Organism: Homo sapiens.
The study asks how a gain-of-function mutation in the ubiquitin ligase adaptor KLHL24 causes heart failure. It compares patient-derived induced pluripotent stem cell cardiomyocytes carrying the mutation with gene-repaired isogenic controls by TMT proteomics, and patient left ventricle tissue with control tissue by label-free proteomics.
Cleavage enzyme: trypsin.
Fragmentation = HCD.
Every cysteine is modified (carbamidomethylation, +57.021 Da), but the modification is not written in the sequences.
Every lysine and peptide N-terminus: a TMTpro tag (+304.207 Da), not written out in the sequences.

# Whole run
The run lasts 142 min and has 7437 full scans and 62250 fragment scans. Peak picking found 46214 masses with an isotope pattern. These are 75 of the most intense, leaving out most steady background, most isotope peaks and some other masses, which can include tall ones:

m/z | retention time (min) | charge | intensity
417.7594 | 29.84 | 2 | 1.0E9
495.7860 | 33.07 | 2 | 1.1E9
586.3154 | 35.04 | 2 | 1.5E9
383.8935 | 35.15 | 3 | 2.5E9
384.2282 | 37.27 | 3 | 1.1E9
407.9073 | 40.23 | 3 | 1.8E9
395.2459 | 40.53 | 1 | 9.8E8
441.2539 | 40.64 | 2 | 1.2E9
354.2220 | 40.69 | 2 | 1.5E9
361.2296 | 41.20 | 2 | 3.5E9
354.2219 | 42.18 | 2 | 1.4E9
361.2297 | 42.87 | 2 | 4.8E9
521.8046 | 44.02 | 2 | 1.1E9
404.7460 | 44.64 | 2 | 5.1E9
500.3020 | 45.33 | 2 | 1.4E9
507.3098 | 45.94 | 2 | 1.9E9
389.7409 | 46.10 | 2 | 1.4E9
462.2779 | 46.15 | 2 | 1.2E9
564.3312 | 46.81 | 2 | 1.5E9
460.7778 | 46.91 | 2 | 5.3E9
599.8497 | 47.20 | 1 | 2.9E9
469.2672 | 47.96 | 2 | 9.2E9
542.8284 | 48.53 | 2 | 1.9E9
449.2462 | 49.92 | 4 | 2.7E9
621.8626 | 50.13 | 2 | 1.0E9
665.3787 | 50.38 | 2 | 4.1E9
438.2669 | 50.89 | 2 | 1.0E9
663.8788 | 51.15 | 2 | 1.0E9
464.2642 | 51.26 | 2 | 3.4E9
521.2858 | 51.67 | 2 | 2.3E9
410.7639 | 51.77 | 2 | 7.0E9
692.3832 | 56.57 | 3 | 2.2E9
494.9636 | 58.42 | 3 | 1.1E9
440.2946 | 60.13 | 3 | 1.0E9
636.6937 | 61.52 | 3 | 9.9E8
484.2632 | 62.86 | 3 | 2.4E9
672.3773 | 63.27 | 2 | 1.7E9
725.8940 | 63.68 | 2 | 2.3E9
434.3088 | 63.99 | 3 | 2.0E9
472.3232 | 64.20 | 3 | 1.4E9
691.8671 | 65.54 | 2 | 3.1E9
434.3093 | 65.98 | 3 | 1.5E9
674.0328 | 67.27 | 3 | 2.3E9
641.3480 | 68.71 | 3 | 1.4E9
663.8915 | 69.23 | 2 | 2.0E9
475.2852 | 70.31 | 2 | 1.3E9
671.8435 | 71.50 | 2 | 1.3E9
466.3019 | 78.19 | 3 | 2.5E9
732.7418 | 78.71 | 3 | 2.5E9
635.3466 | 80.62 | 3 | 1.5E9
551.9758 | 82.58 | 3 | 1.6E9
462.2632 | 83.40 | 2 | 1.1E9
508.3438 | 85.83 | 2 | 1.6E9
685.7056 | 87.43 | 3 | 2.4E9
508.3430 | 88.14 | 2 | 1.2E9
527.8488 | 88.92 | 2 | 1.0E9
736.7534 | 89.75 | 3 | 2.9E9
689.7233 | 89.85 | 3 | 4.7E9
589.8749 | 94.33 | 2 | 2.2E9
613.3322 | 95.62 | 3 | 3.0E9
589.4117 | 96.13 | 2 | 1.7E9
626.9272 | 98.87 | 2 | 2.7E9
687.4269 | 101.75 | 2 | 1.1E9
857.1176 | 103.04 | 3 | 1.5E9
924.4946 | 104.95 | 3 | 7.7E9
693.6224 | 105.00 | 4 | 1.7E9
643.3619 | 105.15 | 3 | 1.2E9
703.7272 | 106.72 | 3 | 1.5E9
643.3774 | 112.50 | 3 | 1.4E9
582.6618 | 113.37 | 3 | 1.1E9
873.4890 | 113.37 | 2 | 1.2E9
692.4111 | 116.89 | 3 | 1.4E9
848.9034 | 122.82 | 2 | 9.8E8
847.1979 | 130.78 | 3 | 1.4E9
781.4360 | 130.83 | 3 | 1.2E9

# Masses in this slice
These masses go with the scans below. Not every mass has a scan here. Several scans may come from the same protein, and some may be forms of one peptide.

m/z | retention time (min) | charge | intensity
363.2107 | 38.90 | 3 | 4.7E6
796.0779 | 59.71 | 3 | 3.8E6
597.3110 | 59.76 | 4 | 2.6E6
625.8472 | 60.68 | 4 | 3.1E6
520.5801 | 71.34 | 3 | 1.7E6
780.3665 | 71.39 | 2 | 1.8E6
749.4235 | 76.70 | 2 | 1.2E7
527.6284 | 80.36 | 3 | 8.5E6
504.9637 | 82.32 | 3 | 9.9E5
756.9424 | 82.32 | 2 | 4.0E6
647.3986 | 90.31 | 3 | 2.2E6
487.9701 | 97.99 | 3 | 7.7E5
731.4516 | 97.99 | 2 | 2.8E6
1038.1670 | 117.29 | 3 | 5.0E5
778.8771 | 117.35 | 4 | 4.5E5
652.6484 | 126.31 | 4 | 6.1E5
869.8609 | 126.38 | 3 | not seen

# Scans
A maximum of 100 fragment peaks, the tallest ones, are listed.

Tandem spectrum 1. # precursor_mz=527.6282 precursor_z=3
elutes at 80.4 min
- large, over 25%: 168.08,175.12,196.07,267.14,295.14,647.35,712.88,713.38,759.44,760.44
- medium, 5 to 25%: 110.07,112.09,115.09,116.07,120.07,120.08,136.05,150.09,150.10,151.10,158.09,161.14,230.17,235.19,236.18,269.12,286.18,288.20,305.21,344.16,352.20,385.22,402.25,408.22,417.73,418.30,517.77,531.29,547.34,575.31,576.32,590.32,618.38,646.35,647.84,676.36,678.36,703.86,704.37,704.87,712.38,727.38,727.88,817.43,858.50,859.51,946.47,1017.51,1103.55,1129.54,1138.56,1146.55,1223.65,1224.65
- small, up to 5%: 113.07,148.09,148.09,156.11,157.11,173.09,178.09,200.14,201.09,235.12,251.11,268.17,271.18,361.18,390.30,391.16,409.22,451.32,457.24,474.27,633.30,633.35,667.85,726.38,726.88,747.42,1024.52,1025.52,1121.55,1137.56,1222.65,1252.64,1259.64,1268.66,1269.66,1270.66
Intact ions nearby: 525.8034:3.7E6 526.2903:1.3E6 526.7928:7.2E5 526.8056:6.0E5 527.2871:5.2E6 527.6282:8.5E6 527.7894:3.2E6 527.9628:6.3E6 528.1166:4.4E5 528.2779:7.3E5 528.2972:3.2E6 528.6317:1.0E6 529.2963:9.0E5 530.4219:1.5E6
Explained peaks:
175.12 y1 +R
288.20 y2 +L
402.25 y3 +N
531.29 y4 +E
678.36 y5 +F
417.73 y6++ +R
517.77 y8++ +AE
418.30 b1 +L
547.34 b2 +E
618.38 b3 +A
747.42 b4 +E
590.32 b7++ +RFE
157.11 y1-H2O
158.09 y1-NH3
271.18 y2-NH3
385.22 y3-NH3
817.43 y6-NH3
409.22 y6-NH3++
946.47 y7-NH3
1017.51 y8-NH3
1146.55 y9-NH3
390.30 a1
391.16 internal FEN
112.09 imm R-NH3
120.08 imm F
305.21 whole tag
Proposed peptides:
#1 LEAERFENLR (99%)
Protein: Serine--tRNA ligase, cytoplasmic (SARS1, P49591)

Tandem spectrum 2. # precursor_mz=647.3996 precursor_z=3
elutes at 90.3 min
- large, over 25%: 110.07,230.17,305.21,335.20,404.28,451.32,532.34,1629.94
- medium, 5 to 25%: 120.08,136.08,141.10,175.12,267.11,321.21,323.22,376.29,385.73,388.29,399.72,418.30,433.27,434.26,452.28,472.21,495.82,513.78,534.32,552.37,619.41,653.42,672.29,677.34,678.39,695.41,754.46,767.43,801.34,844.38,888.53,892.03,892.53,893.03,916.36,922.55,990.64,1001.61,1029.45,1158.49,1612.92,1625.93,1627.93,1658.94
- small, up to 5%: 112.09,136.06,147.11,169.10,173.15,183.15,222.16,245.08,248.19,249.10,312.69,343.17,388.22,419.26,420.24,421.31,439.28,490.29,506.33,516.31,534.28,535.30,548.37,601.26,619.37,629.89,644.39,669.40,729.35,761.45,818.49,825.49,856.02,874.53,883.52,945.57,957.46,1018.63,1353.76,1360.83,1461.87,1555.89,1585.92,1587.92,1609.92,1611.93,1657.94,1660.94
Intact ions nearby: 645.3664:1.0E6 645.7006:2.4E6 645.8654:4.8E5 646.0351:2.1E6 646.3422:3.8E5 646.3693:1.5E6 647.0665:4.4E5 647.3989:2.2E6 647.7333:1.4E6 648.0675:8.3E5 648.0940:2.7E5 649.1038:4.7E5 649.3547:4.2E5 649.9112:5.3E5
Explained peaks:
451.32 y1 +K
552.37 y2 +T
653.42 y3 +T
754.46 y4 +T
825.49 y5 +A
922.55 y6 +P
452.28 b1 +F
695.41 b3 +SR
1018.63 b6 +PLL
644.39 b9++ +PAT
678.39 b3-NH3
388.22 b4-NH3++
888.53 b5-NH3
1001.61 b6-NH3
990.64 a6
112.09 imm R-NH3
120.08 imm F
305.21 whole tag
Proposed peptides:
#1 FSRPLLPATTTK (90%)
Protein: PH and SEC7 domain-containing protein 3 (PSD3, Q9NYI0)

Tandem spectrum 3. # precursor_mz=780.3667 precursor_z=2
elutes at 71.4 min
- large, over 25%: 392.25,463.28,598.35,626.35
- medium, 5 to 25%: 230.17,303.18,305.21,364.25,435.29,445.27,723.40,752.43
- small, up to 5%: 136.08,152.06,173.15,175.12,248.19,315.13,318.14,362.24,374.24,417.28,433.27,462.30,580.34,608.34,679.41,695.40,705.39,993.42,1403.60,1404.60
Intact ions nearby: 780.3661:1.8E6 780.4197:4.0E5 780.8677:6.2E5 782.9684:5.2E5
Explained peaks:
175.12 y1 +R
303.18 y2 +Q
993.42 y8
305.21 whole tag
Proposed peptides:
#1 FDEAAVCCQR (90%)
Protein: G-protein-signaling modulator 1 (GPSM1, Q86YR5)

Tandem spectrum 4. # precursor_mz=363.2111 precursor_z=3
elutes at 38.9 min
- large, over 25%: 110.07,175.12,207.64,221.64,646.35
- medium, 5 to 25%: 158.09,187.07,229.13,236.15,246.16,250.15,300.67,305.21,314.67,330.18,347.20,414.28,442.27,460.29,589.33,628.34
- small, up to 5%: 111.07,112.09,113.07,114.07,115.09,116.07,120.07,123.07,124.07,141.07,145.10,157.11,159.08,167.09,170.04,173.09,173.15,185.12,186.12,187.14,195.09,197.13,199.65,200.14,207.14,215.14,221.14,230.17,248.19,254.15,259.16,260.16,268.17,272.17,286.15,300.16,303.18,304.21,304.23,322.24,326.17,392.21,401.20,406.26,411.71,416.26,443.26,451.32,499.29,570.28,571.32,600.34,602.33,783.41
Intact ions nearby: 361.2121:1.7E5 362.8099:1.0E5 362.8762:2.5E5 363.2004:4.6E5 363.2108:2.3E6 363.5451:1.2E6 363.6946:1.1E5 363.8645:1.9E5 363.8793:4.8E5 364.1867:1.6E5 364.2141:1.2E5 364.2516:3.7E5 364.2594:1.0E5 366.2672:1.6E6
Explained peaks:
175.12 y1 +R
246.16 y2 +A
347.20 y3 +T
460.29 y4 +L
589.33 y5 +E
646.35 y6 +G
442.27 b1 +H
221.64 b1++
499.29 b2 +G
250.15 b2++
628.34 b3 +E
314.67 b3++
157.11 y1-H2O
158.09 y1-NH3
229.13 y2-NH3
330.18 y3-NH3
443.26 y4-NH3
571.32 y5-H2O
414.28 a1
600.34 a3
145.10 internal TA-CO
159.08 internal GE-CO
173.09 internal TA
187.07 internal GE
187.14 internal LT-CO
197.13 internal LT-H2O
215.14 internal LT
300.16 internal GEL
401.20 internal GELT
110.07 imm H
112.09 imm R-NH3
305.21 whole tag
Proposed peptides:
#1 HGELTAR (99%)
Protein: G-protein-signaling modulator 1 (GPSM1, Q86YR5)

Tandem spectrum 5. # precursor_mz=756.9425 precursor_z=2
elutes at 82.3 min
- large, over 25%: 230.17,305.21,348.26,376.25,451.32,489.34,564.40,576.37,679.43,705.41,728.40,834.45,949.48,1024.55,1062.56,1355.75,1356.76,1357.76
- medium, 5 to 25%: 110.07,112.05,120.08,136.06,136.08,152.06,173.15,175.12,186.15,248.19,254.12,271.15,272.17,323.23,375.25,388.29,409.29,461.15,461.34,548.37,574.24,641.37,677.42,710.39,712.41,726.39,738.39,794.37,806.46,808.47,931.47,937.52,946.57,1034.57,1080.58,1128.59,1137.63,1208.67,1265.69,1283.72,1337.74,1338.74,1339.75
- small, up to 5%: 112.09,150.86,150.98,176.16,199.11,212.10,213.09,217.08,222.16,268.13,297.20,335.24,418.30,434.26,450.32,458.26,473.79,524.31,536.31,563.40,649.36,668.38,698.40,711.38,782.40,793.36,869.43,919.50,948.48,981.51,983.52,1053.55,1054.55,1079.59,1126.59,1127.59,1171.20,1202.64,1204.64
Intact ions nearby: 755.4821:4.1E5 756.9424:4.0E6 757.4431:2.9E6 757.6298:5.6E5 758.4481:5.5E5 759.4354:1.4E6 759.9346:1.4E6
Explained peaks:
451.32 y1 +K
564.40 y2 +L
679.43 y3 +D
808.47 y4 +E
937.52 y5 +E
1024.55 y6 +S
1137.63 y7 +L
376.25 b1 +A
489.34 b2 +L
576.37 b3 +S
705.41 b4 +E
834.45 b5 +E
949.48 b6 +D
1062.56 b7 +L
919.50 y5-H2O
931.47 b6-H2O
348.26 a1
461.34 a2
548.37 a3
677.42 a4
806.46 a5
1034.57 a7
217.08 internal SE
461.15 internal SEED
305.21 whole tag
Proposed peptides:
#1 ALSEEDLK (99%)
Protein: PH and SEC7 domain-containing protein 3 (PSD3, Q9NYI0)

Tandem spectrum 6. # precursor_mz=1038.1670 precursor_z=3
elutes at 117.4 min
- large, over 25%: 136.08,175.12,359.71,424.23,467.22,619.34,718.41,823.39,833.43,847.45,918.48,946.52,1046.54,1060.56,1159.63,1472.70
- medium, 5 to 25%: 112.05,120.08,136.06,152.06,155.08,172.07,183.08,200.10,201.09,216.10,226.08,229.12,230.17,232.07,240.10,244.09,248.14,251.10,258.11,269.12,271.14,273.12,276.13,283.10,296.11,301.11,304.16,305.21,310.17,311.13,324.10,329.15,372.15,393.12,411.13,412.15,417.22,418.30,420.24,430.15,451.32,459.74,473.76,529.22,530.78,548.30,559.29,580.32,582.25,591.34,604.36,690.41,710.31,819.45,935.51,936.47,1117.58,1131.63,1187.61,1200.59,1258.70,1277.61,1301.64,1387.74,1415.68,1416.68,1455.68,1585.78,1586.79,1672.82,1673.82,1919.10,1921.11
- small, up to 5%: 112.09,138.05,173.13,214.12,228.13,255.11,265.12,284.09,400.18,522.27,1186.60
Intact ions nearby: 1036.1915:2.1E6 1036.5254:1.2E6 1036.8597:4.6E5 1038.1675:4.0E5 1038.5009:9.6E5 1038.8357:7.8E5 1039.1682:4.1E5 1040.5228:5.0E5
Explained peaks:
175.12 y1 +R
304.16 y2 +E
467.22 y3 +Y
582.25 y4 +D
710.31 y5 +Q
823.39 y6 +L
936.47 y7 +L
1200.59 y9 +YT
1301.64 y10 +T
1415.68 y11 +N
1472.70 y12 +G
1585.78 y13 +L
1672.82 y14 +S
420.24 b1 +D
548.30 b2 +Q
619.34 b3 +A
718.41 b4 +V
847.45 b5 +E
918.48 b6 +A
1046.54 b7 +Q
1117.58 b8 +A
1277.61 b9 +C
1455.68 y12-NH3
591.34 a3
690.41 a4
819.45 a5
172.07 internal GN
183.08 internal EA-H2O
200.10 internal QA
201.09 internal EA
216.10 internal NT
229.12 internal VE
232.07 internal AC
244.09 internal QD
251.10 internal YS
255.11 internal GNT-H2O
265.12 internal TY
271.14 internal AQA
273.12 internal GNT
296.11 internal CY-CO
311.13 internal EAQ-H2O
324.10 internal CY
329.15 internal EAQ
393.12 internal CYS-H2O
400.18 internal EAQA
411.13 internal CYS
112.09 imm R-NH3
136.08 imm Y
305.21 whole tag
1416.68 y11 isotope
1586.79 y13 isotope
1673.82 y14 isotope
Proposed peptides:
#1 DQAVEAQACYSLGNTYTLLQDYER (99%)
Protein: G-protein-signaling modulator 1 (GPSM1, Q86YR5)

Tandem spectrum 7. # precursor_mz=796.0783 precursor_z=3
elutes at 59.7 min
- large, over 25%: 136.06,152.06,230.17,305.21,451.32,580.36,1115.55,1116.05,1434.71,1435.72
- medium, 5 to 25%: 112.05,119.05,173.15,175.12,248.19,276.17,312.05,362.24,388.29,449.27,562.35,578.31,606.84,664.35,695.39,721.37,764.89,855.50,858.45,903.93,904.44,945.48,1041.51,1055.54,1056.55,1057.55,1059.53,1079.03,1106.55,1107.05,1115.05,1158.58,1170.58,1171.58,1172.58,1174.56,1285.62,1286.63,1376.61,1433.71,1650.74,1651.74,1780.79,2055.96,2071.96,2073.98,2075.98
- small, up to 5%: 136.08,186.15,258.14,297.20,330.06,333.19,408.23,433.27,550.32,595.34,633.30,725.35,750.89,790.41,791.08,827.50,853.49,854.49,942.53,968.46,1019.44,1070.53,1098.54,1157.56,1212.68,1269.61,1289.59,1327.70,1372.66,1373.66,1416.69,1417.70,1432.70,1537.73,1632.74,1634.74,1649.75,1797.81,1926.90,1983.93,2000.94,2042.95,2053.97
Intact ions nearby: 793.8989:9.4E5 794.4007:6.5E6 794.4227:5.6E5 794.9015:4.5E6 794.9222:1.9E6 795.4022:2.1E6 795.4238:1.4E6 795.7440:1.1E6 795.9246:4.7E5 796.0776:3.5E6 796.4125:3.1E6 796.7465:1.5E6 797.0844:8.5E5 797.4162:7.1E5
Explained peaks:
451.32 y1 +K
580.36 y2 +E
695.39 y3 +D
858.45 y4 +Y
945.48 y5 +S
1059.53 y6 +N
1174.56 y7 +D
1289.59 y8 +D
1376.61 y9 +S
362.24 b1 +G
449.27 b2 +S
578.31 b3 +E
1212.68 b6 +KSD
606.84 b6++
1327.70 b7 +D
664.35 b7++
721.37 b8++ +N
764.89 b9++ +S
903.93 b11++ +YD
968.46 b12++ +E
562.35 y2-H2O
1041.51 y6-H2O
550.32 a3
136.08 imm Y
305.21 whole tag
904.44 b11++ isotope
Proposed peptides:
#1 GSEKSDDNSYDEK (99%)
Protein: Serine--tRNA ligase, cytoplasmic (SARS1, P49591)

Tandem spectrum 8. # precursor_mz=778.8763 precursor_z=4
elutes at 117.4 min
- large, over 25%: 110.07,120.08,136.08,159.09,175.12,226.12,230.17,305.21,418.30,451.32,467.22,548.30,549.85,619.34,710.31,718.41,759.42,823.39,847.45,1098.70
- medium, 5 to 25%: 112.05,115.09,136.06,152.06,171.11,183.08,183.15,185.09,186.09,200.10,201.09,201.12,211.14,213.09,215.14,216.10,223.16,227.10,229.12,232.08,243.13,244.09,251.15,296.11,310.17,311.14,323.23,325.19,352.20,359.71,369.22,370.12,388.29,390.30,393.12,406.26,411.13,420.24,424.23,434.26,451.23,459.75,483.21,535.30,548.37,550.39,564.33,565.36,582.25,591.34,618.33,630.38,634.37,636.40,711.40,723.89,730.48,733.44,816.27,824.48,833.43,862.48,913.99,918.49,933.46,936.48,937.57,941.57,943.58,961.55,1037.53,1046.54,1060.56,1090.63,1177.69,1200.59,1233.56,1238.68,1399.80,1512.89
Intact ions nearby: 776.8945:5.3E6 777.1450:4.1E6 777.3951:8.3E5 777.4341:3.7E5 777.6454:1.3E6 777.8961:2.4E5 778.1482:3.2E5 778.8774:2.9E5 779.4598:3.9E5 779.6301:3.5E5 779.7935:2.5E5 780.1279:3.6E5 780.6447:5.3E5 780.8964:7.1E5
The same neutral mass as scan 6, in a different charge state and at about the same time. The peaks in common include that scan's b7, y1, y3, y4, y5, y6, y7 and y9.
Explained peaks:
175.12 y1 +R
467.22 y3 +YE
582.25 y4 +D
710.31 y5 +Q
823.39 y6 +L
936.48 y7 +L
1037.53 y8 +T
1200.59 y9 +Y
420.24 b1 +D
548.30 b2 +Q
619.34 b3 +A
718.41 b4 +V
847.45 b5 +E
918.49 b6 +A
1046.54 b7 +Q
591.34 a3
393.12 internal CYS-H2O
411.13 internal CYS
136.08 imm Y
305.21 whole tag
Proposed peptides:
#1 DQAVEAQACYSLGNTYTLLQDYER (99%)
Protein: G-protein-signaling modulator 1 (GPSM1, Q86YR5)

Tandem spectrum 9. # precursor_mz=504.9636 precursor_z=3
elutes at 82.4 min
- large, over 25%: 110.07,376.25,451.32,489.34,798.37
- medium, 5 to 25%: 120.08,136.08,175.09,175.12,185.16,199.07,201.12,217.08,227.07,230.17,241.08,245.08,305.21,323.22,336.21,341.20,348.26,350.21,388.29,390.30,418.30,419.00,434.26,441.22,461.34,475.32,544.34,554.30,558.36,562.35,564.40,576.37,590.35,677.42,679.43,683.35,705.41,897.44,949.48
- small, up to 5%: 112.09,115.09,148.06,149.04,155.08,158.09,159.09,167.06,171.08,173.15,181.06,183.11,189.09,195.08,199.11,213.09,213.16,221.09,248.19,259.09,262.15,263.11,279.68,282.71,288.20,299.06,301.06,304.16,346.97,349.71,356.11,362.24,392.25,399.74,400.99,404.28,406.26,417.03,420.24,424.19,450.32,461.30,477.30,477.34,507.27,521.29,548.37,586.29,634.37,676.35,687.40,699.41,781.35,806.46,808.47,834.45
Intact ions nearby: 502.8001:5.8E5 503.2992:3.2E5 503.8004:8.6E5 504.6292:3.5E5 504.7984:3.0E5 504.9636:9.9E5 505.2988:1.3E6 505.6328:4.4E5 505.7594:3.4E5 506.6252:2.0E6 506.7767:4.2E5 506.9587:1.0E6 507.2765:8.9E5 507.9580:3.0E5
Same neutral mass as scan 5, in a different charge state and at about the same time. Recurring here: scan 5's b3, b4, b5, b6, y1, y2, y3 and y4.
Explained peaks:
451.32 y1 +K
564.40 y2 +L
282.71 y2++
679.43 y3 +D
808.47 y4 +E
376.25 b1 +A
489.34 b2 +L
576.37 b3 +S
705.41 b4 +E
834.45 b5 +E
949.48 b6 +D
558.36 b3-H2O
687.40 b4-H2O
348.26 a1
461.34 a2
548.37 a3
677.42 a4
806.46 a5
305.21 whole tag
Proposed peptides:
#1 ALSEEDLK (99%)
Protein: PH and SEC7 domain-containing protein 3 (PSD3, Q9NYI0)

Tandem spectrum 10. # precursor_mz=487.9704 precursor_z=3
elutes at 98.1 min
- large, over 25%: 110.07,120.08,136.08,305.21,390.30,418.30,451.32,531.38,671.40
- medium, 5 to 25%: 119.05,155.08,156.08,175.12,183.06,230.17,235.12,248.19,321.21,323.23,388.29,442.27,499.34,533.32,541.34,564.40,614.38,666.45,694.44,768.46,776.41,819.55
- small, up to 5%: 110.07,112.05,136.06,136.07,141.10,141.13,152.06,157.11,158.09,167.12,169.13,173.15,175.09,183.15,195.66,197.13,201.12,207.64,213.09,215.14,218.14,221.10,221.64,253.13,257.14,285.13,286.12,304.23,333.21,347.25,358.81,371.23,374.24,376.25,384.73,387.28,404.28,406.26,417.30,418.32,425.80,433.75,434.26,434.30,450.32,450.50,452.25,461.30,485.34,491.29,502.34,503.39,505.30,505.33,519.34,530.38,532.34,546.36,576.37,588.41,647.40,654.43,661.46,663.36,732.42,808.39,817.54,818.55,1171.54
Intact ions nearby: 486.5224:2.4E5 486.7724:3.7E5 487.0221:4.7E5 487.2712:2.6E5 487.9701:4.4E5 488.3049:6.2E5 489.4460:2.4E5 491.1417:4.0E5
Explained peaks:
451.32 y1 +K
614.38 y2 +Y
671.40 y3 +G
768.46 y4 +P
384.73 y4++
418.30 b1 +L
531.38 b2 +L
694.44 b3 +Y
434.30 y1-NH3
390.30 a1
503.39 a2
666.45 a3
155.08 internal PG
136.08 imm Y
305.21 whole tag
Proposed peptides:
#1 LLYPGYK (98%)
Protein: Rab3 GTPase-activating protein non-catalytic subunit (RAB3GAP2, Q9H2M9)

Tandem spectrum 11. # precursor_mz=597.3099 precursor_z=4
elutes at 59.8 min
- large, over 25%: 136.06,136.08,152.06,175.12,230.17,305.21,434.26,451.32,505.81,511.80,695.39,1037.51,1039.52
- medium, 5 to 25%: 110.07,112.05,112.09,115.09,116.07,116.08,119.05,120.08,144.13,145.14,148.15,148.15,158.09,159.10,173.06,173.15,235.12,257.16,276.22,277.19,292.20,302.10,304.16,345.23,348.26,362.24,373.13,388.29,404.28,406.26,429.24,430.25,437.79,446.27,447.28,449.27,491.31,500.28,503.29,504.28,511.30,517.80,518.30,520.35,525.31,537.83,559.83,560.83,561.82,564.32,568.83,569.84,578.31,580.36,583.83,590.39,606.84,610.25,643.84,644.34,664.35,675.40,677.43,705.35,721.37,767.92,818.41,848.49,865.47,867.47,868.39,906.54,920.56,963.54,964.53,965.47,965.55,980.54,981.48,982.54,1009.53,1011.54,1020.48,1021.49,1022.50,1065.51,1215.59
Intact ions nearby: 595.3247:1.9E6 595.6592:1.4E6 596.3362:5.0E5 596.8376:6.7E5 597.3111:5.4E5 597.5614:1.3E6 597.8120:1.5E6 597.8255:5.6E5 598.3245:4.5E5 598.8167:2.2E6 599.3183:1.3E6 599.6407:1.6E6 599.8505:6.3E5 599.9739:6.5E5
Same neutral mass as scan 7, in a different charge state and at about the same time. Recurring here: scan 7's b2, b3, b6++, b7++, b8++, y1, y2 and y3.
Explained peaks:
451.32 y1 +K
580.36 y2 +E
695.39 y3 +D
362.24 b1 +G
449.27 b2 +S
578.31 b3 +E
505.81 b4++ +K
606.84 b6++ +SD
664.35 b7++ +D
721.37 b8++ +N
136.08 imm Y
305.21 whole tag
Proposed peptides:
#1 GSEKSDDNSYDEK (99%)
Protein: Serine--tRNA ligase, cytoplasmic (SARS1, P49591)

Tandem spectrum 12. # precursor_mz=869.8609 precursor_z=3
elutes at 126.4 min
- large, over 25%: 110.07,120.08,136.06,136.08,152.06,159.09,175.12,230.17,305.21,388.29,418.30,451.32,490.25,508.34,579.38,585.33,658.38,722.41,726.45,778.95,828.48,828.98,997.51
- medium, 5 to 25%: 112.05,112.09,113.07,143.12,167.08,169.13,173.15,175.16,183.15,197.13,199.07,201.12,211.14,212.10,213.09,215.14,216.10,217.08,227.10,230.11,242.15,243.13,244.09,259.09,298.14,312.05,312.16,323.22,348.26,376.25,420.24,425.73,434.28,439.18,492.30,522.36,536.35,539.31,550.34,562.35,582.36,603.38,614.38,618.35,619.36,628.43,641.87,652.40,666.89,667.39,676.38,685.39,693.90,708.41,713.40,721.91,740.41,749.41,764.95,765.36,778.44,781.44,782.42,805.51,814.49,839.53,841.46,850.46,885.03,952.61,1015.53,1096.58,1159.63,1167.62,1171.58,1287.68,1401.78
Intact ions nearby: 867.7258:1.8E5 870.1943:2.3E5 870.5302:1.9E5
Explained peaks:
451.32 y1 +K
508.34 y2 +G
579.38 y3 +A
726.45 y4 +F
839.53 y5 +I
952.61 y6 +L
550.34 b4++
658.38 b6++ +TD
722.41 b7++ +Q
778.95 b8++ +L
828.48 b9++ +V
885.03 b10++ +L
562.35 y3-NH3
713.40 b7-H2O++
120.08 imm F
305.21 whole tag
828.98 b9++ isotope
Proposed peptides:
#1 FKSQTDQLVLIFAGK (99%)
Protein: Ubiquilin-2 (UBQLN2, Q9UHD9)

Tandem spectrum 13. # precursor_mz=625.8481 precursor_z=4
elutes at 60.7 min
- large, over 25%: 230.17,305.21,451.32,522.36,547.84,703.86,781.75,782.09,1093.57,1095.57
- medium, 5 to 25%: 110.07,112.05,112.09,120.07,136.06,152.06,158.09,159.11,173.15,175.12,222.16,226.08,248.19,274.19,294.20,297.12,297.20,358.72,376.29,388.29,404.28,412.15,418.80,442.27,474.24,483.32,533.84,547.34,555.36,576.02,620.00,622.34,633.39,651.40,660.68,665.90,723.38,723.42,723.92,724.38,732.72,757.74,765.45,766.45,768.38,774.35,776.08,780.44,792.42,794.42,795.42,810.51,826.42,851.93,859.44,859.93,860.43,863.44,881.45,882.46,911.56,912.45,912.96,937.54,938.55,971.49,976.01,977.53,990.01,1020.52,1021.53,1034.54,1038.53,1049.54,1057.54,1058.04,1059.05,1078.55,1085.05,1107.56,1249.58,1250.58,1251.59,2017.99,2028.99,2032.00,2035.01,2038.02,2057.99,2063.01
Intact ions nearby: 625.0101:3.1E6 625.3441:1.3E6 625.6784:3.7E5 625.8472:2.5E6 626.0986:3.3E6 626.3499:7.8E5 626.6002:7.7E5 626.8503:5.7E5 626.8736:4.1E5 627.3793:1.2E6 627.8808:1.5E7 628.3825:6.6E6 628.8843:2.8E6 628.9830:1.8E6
Explained peaks:
451.32 y1 +K
522.36 y2 +A
651.40 y3 +E
780.44 y4 +E
1038.53 y6 +EE
703.86 y9++ +PRD
768.38 y10++ +E
404.28 b1 +V
418.80 b2++ +K
483.32 b3++ +E
547.84 b4++ +E
990.01 b11++
633.39 y3-H2O
1020.52 y6-H2O
665.90 b6-NH3++
723.42 b7-NH3++
376.29 a1
112.09 imm R-NH3
305.21 whole tag
723.92 b7-NH3++ isotope
Proposed peptides:
#1 VKEEPRDEEEEAK (99%)
Protein: DNA-directed RNA polymerase III subunit RPC4 (POLR3D, P05423)

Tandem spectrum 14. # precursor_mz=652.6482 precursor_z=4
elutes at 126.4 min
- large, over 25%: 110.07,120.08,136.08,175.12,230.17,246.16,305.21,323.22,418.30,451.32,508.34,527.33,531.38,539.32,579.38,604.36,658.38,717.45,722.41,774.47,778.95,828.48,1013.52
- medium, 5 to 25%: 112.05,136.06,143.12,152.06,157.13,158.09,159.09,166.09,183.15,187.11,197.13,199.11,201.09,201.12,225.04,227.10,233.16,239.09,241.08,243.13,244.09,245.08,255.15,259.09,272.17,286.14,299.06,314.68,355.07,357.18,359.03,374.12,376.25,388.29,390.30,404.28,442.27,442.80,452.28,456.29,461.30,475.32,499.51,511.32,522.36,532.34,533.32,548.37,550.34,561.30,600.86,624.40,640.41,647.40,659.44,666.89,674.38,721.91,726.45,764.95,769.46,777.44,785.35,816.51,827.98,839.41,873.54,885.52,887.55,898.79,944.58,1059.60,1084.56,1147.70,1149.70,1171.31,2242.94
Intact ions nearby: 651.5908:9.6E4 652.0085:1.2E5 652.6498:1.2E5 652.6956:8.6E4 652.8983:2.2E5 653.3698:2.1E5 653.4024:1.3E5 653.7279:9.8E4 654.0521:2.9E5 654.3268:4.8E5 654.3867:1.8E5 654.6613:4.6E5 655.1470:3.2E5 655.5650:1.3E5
The same neutral mass as scan 12, at another charge and at about the same time. Recurring here: that scan's b6++, b7++, b8++, b9++, y1, y2, y3 and y4.
Explained peaks:
451.32 y1 +K
508.34 y2 +G
579.38 y3 +A
726.45 y4 +F
452.28 b1 +F
442.80 b2++ +K
550.34 b4++ +SQ
600.86 b5++ +T
658.38 b6++ +D
722.41 b7++ +Q
778.95 b8++ +L
828.48 b9++ +V
357.18 internal DQL
120.08 imm F
305.21 whole tag
Proposed peptides:
#1 FKSQTDQLVLIFAGK (99%)
Protein: Ubiquilin-2 (UBQLN2, Q9UHD9)

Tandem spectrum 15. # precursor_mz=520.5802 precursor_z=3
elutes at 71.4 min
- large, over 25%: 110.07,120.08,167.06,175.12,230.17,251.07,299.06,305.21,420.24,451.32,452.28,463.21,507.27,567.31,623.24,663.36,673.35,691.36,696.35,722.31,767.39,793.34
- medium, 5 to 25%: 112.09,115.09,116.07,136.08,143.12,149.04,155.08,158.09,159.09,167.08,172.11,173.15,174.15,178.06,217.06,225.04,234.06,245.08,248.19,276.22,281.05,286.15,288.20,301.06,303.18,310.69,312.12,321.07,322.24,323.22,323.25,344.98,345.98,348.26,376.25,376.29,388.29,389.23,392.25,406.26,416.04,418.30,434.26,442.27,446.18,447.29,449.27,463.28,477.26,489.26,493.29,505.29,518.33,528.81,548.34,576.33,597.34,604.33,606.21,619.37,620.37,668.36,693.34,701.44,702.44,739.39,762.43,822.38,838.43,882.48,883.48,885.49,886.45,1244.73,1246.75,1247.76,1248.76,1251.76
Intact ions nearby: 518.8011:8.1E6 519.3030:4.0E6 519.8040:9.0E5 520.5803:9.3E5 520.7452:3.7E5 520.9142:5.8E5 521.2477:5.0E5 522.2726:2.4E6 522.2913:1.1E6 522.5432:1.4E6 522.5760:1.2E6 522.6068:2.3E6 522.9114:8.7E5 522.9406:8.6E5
Explained peaks:
175.12 y1 +R
303.18 y2 +Q
463.21 y3 +C
623.24 y4 +C
312.12 y4++
722.31 y5 +V
793.34 y6 +A
452.28 b1 +F
567.31 b2 +D
696.35 b3 +E
767.39 b4 +A
838.43 b5 +A
158.09 y1-NH3
286.15 y2-NH3
446.18 y3-NH3
606.21 y4-NH3
668.36 a3
739.39 a4
112.09 imm R-NH3
120.08 imm F
305.21 whole tag
Proposed peptides:
#1 FDEAAVCCQR (99%)
Protein: G-protein-signaling modulator 1 (GPSM1, Q86YR5)

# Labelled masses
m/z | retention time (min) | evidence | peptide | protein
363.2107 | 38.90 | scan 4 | HGELTAR | GPSM1
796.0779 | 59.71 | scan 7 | GSEKSDDNSYDEK | SARS1
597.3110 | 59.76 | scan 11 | GSEKSDDNSYDEK | SARS1
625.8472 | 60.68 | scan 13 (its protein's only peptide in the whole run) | VKEEPRDEEEEAK | POLR3D (rests on one peptide)
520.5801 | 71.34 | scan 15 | FDEAAVCCQR | GPSM1
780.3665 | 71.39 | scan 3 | FDEAAVCCQR | GPSM1
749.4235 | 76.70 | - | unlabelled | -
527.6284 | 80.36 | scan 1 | LEAERFENLR | SARS1
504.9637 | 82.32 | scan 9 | ALSEEDLK | PSD3
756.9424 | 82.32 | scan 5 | ALSEEDLK | PSD3
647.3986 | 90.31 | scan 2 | FSRPLLPATTTK | PSD3
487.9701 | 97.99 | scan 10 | LLYPGYK | RAB3GAP2
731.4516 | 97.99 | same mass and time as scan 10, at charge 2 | LLYPGYK | RAB3GAP2
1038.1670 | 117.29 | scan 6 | DQAVEAQACYSLGNTYTLLQDYER | GPSM1
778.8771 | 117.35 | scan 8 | DQAVEAQACYSLGNTYTLLQDYER | GPSM1
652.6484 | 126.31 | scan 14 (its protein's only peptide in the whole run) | FKSQTDQLVLIFAGK | UBQLN2 (rests on one peptide)
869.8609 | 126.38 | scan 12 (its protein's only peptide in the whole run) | FKSQTDQLVLIFAGK | UBQLN2 (rests on one peptide)

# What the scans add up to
- Scans 1, 7 and 11: 2 peptides of Serine--tRNA ligase, cytoplasmic (SARS1, P49591). These scans cover residues 124-133 and 254-266 of its 514 residues.
- Scans 2, 5 and 9: 2 peptides of PH and SEC7 domain-containing protein 3 (PSD3, Q9NYI0). These scans cover residues 836-843 and 915-926 of its 1048 residues.
- Scans 3, 4, 6, 8 and 15: 3 peptides of G-protein-signaling modulator 1 (GPSM1, Q86YR5). These scans cover residues 122-131, 284-307 and 366-372 of its 675 residues.